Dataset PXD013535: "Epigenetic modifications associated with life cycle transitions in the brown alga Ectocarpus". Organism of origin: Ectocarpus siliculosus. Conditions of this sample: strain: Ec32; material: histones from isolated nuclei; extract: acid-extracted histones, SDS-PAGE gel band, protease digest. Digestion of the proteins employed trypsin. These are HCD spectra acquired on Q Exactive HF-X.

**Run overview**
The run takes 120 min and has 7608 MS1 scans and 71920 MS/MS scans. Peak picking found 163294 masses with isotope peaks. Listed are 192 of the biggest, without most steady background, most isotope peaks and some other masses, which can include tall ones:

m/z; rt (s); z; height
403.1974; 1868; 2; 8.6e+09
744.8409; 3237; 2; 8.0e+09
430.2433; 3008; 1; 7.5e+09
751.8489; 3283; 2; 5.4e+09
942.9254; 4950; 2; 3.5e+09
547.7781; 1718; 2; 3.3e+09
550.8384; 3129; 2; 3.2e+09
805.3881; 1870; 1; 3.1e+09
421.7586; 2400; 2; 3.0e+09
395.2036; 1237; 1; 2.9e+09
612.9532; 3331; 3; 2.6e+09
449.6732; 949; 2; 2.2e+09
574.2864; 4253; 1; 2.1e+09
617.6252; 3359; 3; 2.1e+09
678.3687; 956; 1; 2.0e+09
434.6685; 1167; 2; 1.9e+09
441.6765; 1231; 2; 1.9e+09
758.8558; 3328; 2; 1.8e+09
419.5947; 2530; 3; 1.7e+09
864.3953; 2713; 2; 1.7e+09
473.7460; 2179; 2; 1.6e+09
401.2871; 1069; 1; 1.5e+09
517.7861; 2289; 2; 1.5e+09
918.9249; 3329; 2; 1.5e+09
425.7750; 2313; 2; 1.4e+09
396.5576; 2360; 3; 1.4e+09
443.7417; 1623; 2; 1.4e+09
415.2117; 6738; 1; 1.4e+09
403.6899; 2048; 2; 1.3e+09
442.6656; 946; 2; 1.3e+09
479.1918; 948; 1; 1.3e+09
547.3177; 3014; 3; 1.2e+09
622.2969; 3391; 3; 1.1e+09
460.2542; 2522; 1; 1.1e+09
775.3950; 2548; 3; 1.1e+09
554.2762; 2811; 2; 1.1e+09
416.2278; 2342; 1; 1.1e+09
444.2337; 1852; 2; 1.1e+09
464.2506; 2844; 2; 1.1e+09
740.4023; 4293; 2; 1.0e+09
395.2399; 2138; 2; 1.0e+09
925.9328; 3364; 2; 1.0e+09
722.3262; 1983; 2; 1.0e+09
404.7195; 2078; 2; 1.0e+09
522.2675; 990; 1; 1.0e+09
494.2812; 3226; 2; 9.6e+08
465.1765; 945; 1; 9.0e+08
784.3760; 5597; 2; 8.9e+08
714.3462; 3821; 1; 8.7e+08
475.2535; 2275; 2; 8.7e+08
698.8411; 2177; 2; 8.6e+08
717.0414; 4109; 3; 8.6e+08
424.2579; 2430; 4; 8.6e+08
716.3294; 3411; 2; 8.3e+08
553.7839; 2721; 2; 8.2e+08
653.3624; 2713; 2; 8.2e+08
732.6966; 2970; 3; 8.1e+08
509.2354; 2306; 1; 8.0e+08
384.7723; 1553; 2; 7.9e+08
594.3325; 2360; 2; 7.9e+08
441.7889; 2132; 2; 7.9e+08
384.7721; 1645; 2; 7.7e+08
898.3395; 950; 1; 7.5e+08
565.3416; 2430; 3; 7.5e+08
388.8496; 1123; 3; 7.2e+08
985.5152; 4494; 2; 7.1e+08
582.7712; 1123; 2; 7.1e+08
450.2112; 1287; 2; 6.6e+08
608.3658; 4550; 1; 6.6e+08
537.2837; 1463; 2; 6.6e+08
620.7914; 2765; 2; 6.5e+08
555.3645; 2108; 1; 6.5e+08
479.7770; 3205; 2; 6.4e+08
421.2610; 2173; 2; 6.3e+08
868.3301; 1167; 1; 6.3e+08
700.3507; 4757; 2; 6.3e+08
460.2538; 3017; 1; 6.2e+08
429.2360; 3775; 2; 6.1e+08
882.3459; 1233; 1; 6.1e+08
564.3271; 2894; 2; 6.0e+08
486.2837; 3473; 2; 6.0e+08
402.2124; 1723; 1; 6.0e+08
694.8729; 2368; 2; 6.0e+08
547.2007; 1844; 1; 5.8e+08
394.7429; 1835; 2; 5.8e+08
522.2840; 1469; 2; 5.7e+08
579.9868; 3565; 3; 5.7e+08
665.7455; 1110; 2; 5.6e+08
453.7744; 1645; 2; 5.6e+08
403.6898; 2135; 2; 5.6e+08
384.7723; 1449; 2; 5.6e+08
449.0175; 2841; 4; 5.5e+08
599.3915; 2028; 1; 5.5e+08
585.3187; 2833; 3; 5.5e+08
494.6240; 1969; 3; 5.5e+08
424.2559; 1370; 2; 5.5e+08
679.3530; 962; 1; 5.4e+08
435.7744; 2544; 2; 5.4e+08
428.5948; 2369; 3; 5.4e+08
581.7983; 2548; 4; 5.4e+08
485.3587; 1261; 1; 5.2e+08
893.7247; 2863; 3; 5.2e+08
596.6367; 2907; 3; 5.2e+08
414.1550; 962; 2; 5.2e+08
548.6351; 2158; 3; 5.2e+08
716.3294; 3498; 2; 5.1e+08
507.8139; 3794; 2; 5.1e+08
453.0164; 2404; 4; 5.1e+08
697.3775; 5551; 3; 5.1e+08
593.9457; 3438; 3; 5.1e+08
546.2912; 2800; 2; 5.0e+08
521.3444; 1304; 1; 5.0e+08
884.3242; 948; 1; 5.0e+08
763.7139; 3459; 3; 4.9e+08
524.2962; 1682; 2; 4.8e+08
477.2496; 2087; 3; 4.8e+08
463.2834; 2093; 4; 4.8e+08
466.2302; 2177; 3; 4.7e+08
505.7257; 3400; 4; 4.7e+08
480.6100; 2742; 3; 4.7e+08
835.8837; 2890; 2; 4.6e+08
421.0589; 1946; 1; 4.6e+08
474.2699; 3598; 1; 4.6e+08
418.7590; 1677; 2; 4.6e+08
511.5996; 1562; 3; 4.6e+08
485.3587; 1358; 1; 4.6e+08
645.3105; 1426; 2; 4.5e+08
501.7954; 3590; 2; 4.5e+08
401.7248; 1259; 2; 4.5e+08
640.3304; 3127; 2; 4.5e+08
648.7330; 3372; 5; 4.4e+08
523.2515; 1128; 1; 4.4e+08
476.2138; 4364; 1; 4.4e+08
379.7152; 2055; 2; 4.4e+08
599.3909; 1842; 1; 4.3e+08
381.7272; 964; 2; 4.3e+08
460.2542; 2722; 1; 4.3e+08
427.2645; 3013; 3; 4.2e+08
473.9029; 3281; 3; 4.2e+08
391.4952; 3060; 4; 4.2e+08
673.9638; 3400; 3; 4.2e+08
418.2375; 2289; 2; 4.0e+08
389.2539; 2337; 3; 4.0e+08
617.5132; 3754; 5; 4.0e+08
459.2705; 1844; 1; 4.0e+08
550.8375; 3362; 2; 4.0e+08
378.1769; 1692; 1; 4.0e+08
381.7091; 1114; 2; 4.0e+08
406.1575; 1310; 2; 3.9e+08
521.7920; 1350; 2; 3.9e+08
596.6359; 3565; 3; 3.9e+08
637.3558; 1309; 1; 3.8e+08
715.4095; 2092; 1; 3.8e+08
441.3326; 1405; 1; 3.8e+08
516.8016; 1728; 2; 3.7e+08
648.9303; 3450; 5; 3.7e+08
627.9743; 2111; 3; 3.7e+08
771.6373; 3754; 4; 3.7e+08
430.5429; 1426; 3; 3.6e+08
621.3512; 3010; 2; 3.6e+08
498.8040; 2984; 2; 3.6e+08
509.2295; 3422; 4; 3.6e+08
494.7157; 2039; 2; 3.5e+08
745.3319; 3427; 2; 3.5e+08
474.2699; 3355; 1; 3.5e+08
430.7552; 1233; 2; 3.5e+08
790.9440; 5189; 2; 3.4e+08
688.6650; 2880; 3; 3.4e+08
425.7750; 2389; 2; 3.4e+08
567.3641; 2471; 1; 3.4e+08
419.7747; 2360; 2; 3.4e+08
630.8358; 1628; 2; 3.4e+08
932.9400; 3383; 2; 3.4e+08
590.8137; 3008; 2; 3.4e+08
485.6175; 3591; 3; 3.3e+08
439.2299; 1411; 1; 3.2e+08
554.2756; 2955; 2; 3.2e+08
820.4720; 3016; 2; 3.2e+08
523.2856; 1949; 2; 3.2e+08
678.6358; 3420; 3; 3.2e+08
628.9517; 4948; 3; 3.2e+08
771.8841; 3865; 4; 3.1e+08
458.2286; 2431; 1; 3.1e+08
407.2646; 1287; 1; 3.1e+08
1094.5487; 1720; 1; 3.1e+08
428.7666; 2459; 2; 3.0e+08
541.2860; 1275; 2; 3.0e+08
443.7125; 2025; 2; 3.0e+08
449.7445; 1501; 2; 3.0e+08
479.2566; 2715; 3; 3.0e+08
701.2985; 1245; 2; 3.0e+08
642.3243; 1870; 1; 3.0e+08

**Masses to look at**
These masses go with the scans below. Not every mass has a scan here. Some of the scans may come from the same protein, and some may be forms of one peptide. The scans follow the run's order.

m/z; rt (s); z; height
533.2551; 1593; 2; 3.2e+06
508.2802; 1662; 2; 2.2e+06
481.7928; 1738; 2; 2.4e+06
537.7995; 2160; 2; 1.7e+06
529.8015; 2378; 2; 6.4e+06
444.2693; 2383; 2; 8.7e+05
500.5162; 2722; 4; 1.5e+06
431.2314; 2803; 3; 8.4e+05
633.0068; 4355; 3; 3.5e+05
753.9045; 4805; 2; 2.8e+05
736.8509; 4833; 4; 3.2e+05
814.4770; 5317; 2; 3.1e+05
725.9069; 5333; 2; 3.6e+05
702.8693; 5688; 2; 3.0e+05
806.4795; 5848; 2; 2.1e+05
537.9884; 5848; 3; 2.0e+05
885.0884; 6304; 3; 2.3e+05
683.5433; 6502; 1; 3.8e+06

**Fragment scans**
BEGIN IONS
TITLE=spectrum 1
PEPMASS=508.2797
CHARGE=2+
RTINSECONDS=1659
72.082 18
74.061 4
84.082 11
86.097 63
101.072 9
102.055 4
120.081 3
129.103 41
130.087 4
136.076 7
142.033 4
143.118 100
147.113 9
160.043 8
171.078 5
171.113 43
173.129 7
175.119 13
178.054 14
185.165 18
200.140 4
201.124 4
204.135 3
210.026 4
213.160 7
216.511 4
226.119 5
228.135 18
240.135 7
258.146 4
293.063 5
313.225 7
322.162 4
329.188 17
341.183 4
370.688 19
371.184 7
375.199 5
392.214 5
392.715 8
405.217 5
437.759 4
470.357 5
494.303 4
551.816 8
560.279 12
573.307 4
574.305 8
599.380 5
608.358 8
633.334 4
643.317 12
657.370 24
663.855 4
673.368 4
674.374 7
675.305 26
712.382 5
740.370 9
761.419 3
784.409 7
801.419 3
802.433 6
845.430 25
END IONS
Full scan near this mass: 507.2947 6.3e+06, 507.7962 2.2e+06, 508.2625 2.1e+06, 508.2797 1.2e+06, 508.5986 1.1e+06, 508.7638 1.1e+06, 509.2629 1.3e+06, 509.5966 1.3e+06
Labelled peaks: imm V 72.082, imm T 74.061, a2 143.118, b2 171.113, y1 175.119, internal-AVG 228.135, b3-H2O 240.135, b3 258.146, y7²⁺ 329.188, b4-H2O 341.183, y7 657.370
Suggested sequence: AVSTPAAVGSR
How sure: 35%
Other contenders: nothing close

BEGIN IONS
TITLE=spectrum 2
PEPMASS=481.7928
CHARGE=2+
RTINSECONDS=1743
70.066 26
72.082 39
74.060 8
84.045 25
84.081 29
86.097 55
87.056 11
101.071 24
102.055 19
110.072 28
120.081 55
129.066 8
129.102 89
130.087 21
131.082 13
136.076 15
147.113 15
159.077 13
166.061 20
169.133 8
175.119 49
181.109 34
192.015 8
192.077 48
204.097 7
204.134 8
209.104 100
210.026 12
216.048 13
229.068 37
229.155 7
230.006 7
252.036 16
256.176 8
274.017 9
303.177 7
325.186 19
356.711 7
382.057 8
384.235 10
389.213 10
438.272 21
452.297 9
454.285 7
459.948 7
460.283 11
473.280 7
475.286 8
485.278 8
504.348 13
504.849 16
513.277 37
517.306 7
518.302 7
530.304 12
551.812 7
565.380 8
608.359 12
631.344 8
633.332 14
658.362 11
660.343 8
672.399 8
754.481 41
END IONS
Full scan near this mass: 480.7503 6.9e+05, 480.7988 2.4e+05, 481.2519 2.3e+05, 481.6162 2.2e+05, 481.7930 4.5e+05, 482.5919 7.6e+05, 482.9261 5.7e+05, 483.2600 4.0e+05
Labelled peaks: imm P 70.066, imm V 72.082, imm Q-NH3 84.045, imm K-NH3 84.081, imm L/I 86.097, imm Q 101.071, imm H 110.072, y1-H2O 129.102, y1-NH3 130.087, y1 147.113, a2 181.109, y2 204.134, b2 209.104, internal-PVQ 325.186, internal-PVQL 438.272, precursor-NH3²⁺ 473.280, y7 754.481
Suggested sequence: AHPVQLLGK
How sure: 90%
Other contenders: nothing close
Probable co-eluting peptide: VRPVLM[+15.9949]VNKVDR [z=3] - y1 175.119, b2 256.176, y3 389.213, b4 452.297, y4 517.306, b5 565.380

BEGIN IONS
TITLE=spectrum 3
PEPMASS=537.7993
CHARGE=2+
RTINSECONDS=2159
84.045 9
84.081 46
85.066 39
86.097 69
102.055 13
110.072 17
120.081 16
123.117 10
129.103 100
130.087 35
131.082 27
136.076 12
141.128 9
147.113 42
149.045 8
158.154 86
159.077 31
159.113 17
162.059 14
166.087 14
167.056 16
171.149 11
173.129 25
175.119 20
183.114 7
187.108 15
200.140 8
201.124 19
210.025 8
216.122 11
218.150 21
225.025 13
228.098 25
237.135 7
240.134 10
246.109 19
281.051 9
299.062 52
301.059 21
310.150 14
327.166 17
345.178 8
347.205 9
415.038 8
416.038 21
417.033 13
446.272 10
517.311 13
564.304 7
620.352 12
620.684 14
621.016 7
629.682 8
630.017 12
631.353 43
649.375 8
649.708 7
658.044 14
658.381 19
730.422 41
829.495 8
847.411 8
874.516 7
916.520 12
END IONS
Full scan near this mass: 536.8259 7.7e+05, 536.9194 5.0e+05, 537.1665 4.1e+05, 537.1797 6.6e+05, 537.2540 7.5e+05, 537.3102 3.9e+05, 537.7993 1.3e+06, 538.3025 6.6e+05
Labelled peaks: a2 131.082, b2 159.077, y1 175.119, b3-H2O 228.098, b3 246.109, b4-H2O 327.166, b4 345.178, y3 347.205, y4 446.272, y5 517.311, y6 631.353, y7 730.422, y8 829.495, y9 916.520
Suggested sequence: SASVVNAVTAR
How sure: 99%
Other contenders: nothing close

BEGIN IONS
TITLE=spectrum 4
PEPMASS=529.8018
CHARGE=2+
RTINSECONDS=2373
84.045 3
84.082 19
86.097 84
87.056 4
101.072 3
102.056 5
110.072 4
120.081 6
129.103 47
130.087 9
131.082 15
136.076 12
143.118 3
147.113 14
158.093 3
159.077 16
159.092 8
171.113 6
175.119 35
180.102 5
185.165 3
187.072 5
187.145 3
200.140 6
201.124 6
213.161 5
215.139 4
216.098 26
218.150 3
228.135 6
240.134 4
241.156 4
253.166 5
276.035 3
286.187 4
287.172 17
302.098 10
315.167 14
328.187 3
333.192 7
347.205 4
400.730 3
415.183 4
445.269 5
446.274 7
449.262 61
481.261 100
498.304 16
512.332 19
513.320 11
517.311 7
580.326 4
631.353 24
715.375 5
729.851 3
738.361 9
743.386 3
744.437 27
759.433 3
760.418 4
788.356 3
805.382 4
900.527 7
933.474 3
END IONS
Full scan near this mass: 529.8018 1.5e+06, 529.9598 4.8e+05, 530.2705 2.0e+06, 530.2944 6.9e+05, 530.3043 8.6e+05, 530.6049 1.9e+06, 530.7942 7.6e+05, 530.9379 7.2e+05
Labelled peaks: imm L/I 86.097, imm N 87.056, a2 131.082, y1-NH3 158.093, b2 159.077, y1 175.119, b3 216.098, internal-AGV 228.135, a4 287.172, b4 315.167, y3 347.205, y4 446.274, y5 517.311, y6 631.353, y7 744.437, y9 900.527
Suggested sequence: SAGVINAVTAR
How sure: 99%
Other contenders: nothing close

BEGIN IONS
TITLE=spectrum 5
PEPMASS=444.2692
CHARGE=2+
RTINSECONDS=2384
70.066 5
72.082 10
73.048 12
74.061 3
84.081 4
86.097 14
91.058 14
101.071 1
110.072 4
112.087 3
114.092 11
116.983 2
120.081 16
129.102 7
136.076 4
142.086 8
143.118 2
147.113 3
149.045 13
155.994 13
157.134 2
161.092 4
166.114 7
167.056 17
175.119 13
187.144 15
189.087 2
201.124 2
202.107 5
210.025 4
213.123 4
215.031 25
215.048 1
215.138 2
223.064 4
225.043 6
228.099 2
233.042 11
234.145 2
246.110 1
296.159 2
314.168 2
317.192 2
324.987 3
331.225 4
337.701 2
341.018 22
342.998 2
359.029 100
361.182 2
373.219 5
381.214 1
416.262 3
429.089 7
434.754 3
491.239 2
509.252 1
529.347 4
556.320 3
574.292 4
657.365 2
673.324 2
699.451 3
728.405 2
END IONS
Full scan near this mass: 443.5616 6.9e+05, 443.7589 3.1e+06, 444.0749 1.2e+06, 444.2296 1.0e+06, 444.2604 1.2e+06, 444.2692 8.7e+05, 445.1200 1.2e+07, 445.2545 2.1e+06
Labelled peaks: imm V 72.082, a1 74.061, imm L/I 86.097, imm R-NH3 112.087, a2 161.092, y1 175.119, b2 189.087, b3-H2O 228.099, b3 246.110, y3 317.192, y4 416.262, y5 529.347, y7 699.451
Suggested sequence: TSGLLVAAR
How sure: 90%
Other contenders: nothing close

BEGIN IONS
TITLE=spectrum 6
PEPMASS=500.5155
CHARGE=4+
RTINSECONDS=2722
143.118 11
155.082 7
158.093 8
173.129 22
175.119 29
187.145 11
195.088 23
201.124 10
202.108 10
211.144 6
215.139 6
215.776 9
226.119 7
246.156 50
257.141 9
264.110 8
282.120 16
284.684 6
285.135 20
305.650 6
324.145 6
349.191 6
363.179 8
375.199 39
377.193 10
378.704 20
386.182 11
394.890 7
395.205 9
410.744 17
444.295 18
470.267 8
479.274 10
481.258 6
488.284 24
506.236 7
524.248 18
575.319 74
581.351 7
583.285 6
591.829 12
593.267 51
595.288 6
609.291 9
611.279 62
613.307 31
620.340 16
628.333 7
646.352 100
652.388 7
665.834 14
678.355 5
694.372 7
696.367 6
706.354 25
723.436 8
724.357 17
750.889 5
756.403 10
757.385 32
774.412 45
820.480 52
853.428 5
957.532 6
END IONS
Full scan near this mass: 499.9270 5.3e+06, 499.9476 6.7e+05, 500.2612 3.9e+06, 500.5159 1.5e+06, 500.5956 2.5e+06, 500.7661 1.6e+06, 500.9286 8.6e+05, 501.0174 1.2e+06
Labelled peaks: y1-NH3 158.093, y1 175.119, a2 257.141, b2 285.135, internal-PQH 363.179, internal-HPAA 377.193, b3 386.182, y11³⁺ 394.890, y8²⁺ 410.744, y4 444.295, y9²⁺ 479.274, b4-H2O 481.258, y5 581.351, y11²⁺ 591.829, b5 613.307, y12²⁺ 620.340, y6 652.388, y14²⁺ 750.889, y8 820.480, y9 957.532
Suggested sequence: HFTINFGPQHPAAHGVLR
How sure: 99%
Other contenders: nothing close
Probable co-eluting peptide: GHSLESIQASIEAR [z=3] - b2 195.088, y2 246.156, b3 282.120, y3 375.199, b4 395.205, y4 488.284, b5 524.248, y5 575.319, b6 611.279, y6 646.352, y7 774.412

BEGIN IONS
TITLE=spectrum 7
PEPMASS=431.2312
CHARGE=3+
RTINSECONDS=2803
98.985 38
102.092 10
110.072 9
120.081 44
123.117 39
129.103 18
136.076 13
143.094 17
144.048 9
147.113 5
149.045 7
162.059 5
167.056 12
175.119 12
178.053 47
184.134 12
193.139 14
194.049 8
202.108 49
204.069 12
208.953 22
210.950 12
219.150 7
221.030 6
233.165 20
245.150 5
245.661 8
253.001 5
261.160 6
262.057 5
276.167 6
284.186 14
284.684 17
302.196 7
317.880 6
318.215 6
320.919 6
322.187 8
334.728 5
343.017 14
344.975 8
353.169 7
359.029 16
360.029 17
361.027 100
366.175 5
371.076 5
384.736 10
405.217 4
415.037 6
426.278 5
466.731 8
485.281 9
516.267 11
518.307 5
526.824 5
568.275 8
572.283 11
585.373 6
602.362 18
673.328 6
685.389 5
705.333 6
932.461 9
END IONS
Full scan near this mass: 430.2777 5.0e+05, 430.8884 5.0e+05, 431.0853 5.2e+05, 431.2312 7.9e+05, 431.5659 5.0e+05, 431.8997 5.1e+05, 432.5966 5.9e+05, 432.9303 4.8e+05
Labelled peaks: imm H 110.072, imm F 120.081, imm Y 136.076, y1 175.119, a2 233.165, b2 261.160, y2 276.167, y5²⁺ 353.169, y8²⁺ 466.731, y9²⁺ 516.267, y4 568.275, y5 705.333, y8 932.461
Suggested sequence: IFVGGLHYETR
How sure: 99%
Other contenders: nothing close

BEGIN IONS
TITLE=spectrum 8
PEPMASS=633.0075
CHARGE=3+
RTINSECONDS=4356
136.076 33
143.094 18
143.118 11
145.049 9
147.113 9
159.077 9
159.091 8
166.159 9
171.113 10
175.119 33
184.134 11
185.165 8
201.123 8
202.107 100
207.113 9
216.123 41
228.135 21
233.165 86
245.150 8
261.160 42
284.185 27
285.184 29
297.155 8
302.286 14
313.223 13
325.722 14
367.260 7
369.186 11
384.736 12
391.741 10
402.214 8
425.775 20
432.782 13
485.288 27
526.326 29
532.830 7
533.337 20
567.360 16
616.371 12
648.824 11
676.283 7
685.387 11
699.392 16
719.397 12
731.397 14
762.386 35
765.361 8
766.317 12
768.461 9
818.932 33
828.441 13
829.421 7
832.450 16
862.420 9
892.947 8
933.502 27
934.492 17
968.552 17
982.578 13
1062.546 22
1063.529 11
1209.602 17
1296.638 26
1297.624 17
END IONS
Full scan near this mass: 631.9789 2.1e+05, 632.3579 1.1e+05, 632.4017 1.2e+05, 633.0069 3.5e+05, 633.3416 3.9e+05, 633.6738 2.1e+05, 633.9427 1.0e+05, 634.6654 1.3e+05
Labelled peaks: y1 175.119, internal-IGG 228.135, a2 233.165, b2 261.160, internal-ALK 313.223, y5 616.371, y11²⁺ 648.824, y6 731.397, y14²⁺ 762.386, y15²⁺ 818.932, y7 832.450, y8 933.502, y9 1062.546, y10 1209.602, y11 1296.638
Suggested sequence: IFIGGLSFETTDEALKR
How sure: 99%
Other contenders: nothing close

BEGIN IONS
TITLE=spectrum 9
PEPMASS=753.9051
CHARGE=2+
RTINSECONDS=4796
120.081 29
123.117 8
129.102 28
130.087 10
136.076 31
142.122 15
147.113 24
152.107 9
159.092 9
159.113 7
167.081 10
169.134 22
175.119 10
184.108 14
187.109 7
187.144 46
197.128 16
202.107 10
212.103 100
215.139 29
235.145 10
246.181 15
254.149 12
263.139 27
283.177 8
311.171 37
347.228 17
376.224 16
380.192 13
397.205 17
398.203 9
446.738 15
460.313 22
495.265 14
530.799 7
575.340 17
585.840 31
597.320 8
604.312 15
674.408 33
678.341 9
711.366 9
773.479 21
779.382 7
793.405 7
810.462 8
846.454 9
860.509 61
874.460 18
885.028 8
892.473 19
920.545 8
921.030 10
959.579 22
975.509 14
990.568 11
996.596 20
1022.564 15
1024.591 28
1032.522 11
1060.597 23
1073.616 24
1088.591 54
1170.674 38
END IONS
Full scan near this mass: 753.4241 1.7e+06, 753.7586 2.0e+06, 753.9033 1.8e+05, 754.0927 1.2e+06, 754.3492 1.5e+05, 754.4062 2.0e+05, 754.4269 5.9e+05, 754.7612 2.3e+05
Labelled peaks: y1-H2O 129.102, y1-NH3 130.087, imm Y 136.076, y1 147.113, imm W 159.092, a2 235.145, y2 246.181, b2 263.139, b3 376.224, y5 604.312, y8 1032.522
Suggested sequence: VYLVWELPNM[+15.9949]VK
How sure: 90%
Other contenders: nothing close

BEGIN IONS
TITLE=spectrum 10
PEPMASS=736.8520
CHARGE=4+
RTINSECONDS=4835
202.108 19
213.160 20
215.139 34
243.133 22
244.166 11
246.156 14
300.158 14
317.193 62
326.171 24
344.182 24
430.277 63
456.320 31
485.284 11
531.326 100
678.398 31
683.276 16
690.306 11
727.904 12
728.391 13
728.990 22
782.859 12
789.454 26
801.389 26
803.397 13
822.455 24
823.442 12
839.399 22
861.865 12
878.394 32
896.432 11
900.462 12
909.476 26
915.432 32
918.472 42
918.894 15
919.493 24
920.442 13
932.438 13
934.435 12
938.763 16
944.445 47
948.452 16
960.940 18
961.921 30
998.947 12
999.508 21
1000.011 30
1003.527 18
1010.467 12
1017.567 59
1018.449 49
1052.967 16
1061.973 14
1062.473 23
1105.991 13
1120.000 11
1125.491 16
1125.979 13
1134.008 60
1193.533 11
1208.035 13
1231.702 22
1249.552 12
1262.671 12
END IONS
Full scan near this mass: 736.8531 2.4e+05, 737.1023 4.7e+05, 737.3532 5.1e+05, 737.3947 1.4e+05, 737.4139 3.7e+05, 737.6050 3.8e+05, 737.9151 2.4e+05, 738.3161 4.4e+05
Labelled peaks: internal-TI 215.139, y2 246.156, y3 317.193, y4 430.277, y5 531.326, y6 678.398, y8 822.455, b13²⁺ 839.399, b14²⁺ 896.432, y9 909.476, y23³⁺ 915.432, y24³⁺ 944.445, b15²⁺ 960.940, b16²⁺ 1018.449, b17-H2O²⁺ 1052.967, b17²⁺ 1061.973, b17²⁺ 13C 1062.473, b19-NH3²⁺ 1125.491, b19²⁺ 1134.008, b21-NH3²⁺ 1249.552
Suggested sequence: LSLDDERFPWRFDNEDSSGFTIAAR
How sure: 99%
Other contenders: nothing close
Probable co-eluting peptide: LETIVEFADPIVK [z=2] - b2 243.133, b3 344.182, y4 456.320, y7 789.454, y9 1017.567

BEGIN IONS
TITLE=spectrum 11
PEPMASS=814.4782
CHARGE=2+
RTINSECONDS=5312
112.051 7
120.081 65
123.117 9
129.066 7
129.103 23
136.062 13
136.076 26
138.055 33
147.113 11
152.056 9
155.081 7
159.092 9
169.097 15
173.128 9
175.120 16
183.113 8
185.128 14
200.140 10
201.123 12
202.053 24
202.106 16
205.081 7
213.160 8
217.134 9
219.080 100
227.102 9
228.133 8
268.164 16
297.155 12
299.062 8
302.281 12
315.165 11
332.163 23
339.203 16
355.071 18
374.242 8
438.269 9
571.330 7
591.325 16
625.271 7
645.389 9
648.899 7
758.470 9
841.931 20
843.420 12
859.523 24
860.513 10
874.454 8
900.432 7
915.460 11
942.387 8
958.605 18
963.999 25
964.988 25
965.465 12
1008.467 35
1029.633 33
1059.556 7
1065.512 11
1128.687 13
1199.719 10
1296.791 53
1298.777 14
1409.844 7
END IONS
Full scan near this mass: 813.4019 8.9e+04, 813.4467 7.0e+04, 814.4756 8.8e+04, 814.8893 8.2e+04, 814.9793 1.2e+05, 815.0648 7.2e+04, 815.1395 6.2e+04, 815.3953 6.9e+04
Labelled peaks: y1-H2O 129.103, y1 147.113, b2-CH4SO 155.081, b2 219.080, internal-GAV 228.133, b3-CH4SO 268.164, b3 332.163, internal-PAVA 339.203, y4 374.242, internal-PAVAV 438.269, y7 645.389, y14²⁺ 648.899, y8 758.470, y9 859.523, y10 958.605, y11 1029.633, y12 1128.687, y13 1199.719, y14 1296.791, y15 1409.844
Suggested sequence: AM[+15.9949]LPAVAVTLASLGAVK
How sure: 99%
Other contenders: nothing close

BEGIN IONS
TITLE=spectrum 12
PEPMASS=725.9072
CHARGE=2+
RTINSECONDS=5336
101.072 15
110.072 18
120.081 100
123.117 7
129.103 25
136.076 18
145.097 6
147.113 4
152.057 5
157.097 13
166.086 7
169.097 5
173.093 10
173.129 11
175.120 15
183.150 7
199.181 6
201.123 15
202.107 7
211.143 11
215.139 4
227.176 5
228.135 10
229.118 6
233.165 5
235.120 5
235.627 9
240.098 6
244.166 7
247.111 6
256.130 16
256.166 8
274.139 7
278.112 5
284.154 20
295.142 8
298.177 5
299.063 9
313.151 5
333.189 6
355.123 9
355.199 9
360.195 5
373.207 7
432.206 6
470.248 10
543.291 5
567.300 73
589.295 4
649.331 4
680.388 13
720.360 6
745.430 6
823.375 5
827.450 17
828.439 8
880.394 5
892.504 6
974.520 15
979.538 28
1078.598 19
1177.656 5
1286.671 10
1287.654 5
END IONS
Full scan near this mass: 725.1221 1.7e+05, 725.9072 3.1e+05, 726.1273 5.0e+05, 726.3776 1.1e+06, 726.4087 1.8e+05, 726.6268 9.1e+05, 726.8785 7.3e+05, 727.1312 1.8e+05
Labelled peaks: imm F 120.081, a2 145.097, b2 173.093, y1 175.120, b3-H2O 256.130, b3 274.139, b4-H2O 355.199, b4 373.207, y6 745.430, y7 892.504, y8 979.538, y9 1078.598, y10 1177.656
Suggested sequence: TATVVSFTWGLLR
How sure: 99%
Other contenders: nothing close
Probable co-eluting peptide: VGVQQDLFFFHPLSPGSAFFLPHGTR [z=4] - b2 157.097, b3 256.166, y3 333.189, y4 470.248, y5 567.300, y7 827.450, y8 974.520

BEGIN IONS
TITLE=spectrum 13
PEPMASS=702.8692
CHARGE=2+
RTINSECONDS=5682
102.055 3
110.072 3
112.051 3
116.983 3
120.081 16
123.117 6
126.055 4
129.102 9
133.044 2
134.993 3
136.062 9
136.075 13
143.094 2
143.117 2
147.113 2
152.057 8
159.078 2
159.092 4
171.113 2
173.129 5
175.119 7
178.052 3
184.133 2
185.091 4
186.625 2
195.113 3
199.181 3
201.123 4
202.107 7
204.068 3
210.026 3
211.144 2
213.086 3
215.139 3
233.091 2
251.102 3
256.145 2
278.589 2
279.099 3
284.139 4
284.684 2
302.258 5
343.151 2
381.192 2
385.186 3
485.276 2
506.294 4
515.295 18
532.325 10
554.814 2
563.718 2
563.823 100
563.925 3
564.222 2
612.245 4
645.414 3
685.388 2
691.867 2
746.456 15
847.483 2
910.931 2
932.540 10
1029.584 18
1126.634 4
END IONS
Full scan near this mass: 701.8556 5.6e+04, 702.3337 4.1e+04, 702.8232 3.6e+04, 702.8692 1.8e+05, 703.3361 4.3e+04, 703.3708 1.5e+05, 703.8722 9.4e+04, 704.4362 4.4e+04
Labelled peaks: imm F 120.081, imm Y 136.075, imm W 159.092, y1 175.119, internal-DP-CO 185.091, internal-PP 195.113, internal-LP 211.144, internal-DP 213.086, internal-TL 215.139, a2 251.102, internal-PW-CO 256.145, b2 279.099, internal-PW 284.139, internal-PPW 381.192, internal-PWT 385.186, y8-H2O²⁺ 506.294, y8²⁺ 515.295, y4 532.325, y9-H2O²⁺ 554.814, y9²⁺ 563.823, y5 645.414, y6 746.456, y7 932.540, y8 1029.584, y9 1126.634
Suggested sequence: YDPPWTLPFLR
How sure: 99%
Other contenders: nothing close

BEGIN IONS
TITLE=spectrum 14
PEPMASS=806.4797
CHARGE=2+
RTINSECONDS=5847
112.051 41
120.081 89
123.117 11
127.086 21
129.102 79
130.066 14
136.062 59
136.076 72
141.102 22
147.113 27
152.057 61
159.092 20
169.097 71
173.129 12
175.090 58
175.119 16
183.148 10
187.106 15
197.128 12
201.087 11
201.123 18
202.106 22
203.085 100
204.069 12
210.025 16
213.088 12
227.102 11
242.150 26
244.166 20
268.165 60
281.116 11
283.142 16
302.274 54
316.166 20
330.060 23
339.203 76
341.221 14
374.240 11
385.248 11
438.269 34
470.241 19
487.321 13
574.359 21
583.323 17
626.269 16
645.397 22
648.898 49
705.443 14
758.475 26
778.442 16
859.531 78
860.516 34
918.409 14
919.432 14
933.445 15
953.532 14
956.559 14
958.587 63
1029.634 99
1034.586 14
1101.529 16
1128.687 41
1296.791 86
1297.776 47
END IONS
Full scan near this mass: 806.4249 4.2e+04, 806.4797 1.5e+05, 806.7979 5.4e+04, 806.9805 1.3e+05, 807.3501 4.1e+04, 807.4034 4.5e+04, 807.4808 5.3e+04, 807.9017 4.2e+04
Relative to scan 11, this peptide measures about 16.00 Da lighter. The peaks in common include scan 11's y7, y8, y9, y10, y11, y12, y14 and y14²⁺. Moved by the same mass: that scan's b2 to 203.085, b3 to 316.166.
Labelled peaks: y1-H2O 129.102, y1 147.113, a2 175.090, b2 203.085, internal-AVA 242.150, internal-PAV 268.165, b3 316.166, internal-PAVA 339.203, internal-AVAV 341.221, y4 374.240, internal-AVTL 385.248, internal-PAVAV 438.269, y5 487.321, y6 574.359, b6 583.323, y7 645.397, y14²⁺ 648.898, y15²⁺ 705.443, y8 758.475, y9 859.531, y10 958.587, y11 1029.634, y12 1128.687, y14 1296.791
Suggested sequence: AMLPAVAVTLASLGAVK
How sure: 99%
Other contenders: nothing close

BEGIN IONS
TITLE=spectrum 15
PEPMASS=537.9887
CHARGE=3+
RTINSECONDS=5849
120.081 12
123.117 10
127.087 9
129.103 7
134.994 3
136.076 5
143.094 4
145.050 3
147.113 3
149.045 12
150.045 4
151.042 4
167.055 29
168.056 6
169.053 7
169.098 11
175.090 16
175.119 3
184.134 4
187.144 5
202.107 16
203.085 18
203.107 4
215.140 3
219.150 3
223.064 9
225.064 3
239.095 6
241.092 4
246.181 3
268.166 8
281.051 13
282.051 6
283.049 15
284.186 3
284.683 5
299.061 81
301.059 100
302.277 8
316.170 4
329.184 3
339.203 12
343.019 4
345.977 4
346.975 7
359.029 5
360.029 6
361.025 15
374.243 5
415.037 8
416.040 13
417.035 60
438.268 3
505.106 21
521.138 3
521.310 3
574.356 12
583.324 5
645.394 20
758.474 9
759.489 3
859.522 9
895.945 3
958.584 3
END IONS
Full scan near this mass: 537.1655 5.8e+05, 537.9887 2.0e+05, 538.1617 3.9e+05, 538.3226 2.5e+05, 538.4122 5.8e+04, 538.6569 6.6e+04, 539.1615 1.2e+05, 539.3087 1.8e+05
Same neutral mass as scan 14, in a different charge state and at about the same time. Shared peaks include that scan's b6, y1, y4, y6, y7, y8, y9 and y10.
Labelled peaks: y1-H2O 129.103, y1 147.113, a2 175.090, b2 203.085, y2 246.181, b3 316.170, y4 374.243, y6 574.356, b6 583.324, y7 645.394, y8 758.474, y9 859.522, y10 958.584
Suggested sequence: AMLPAVAVTLASLGAVK
How sure: 99%
Other contenders: nothing close

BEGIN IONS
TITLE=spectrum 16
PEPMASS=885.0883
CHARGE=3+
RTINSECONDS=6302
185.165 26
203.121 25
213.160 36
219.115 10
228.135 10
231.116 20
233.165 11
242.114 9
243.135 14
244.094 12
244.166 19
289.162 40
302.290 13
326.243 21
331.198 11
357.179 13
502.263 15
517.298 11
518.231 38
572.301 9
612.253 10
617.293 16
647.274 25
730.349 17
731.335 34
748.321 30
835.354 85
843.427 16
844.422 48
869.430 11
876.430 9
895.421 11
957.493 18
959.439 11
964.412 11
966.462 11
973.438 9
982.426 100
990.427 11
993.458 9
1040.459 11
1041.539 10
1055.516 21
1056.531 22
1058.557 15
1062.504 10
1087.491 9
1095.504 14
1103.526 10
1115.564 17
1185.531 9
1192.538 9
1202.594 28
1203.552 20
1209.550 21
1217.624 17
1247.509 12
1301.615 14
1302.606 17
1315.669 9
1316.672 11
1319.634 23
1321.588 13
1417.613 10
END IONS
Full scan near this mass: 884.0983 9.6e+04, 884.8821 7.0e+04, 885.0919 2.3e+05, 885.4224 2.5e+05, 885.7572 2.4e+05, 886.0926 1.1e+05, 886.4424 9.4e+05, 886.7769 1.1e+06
Labelled peaks: a2 185.165, b2 213.160, internal-NL 228.135, internal-LE 243.135, internal-EN 244.094, y2 289.162, b3 326.243, internal-LEN 357.179, y5 518.231, y6 647.274, y7 748.321, y8 835.354, b9 869.430, y9-H2O 964.412, y9 982.426, b10 1055.516, y10 1095.504, b11 1202.594, y11 1209.550, b12 1315.669, b12 13C 1316.672
Suggested sequence: VILAGQGDDWFLENLFSTEGGDNR
How sure: 99%
Other contenders: nothing close

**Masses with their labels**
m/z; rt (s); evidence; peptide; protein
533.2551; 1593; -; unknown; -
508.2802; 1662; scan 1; AVSTPAAVGSR (only a guess); PAO-like, if the peptide is right
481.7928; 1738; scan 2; AHPVQLLGK; PAO-like
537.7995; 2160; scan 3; SASVVNAVTAR; a variant or close relative of PAO-like
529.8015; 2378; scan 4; SAGVINAVTAR; PAO-like
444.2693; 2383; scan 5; TSGLLVAAR; PAO-like
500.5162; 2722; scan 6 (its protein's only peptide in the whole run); HFTINFGPQHPAAHGVLR; nad7 (rests on one peptide)
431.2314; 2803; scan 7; IFVGGLHYETR; RRM domain-containing protein (D7G4R7)
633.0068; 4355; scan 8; IFIGGLSFETTDEALKR; RRM domain-containing protein (D7G4R7)
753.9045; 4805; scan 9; VYLVWELPNM[+15.9949]VK; Uncharacterized protein (D7G995)
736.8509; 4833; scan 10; LSLDDERFPWRFDNEDSSGFTIAAR; Uncharacterized protein (D7G995)
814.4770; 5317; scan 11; AM[+15.9949]LPAVAVTLASLGAVK; PAO-like
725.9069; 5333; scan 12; TATVVSFTWGLLR; PAO-like
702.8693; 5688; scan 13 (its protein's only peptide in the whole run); YDPPWTLPFLR; SOUL heme-binding protein (D8LQT6) (rests on one peptide)
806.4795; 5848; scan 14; AMLPAVAVTLASLGAVK; PAO-like
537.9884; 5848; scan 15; AMLPAVAVTLASLGAVK; PAO-like
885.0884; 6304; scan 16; VILAGQGDDWFLENLFSTEGGDNR; Uncharacterized protein (D7G995)
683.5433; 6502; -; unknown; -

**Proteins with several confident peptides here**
- Scans 2, 3, 4, 5, 11, 12, 14 and 15: 6 peptides of Cell death suppressor protein (PAO-like, D8LGA0) or of its close relatives. Scan 1 may belong here too.
- Scans 7 and 8: 2 peptides of RRM domain-containing protein (Esi_0058_0029, D7G4R7). These scans cover residues 11-27 and 158-168 of its 380 residues.
- Scans 9, 10 and 16: 3 peptides of Uncharacterized protein (Esi_0097_0002, D7G995). These scans cover residues 25-48, 81-105 and 309-320 of its 382 residues.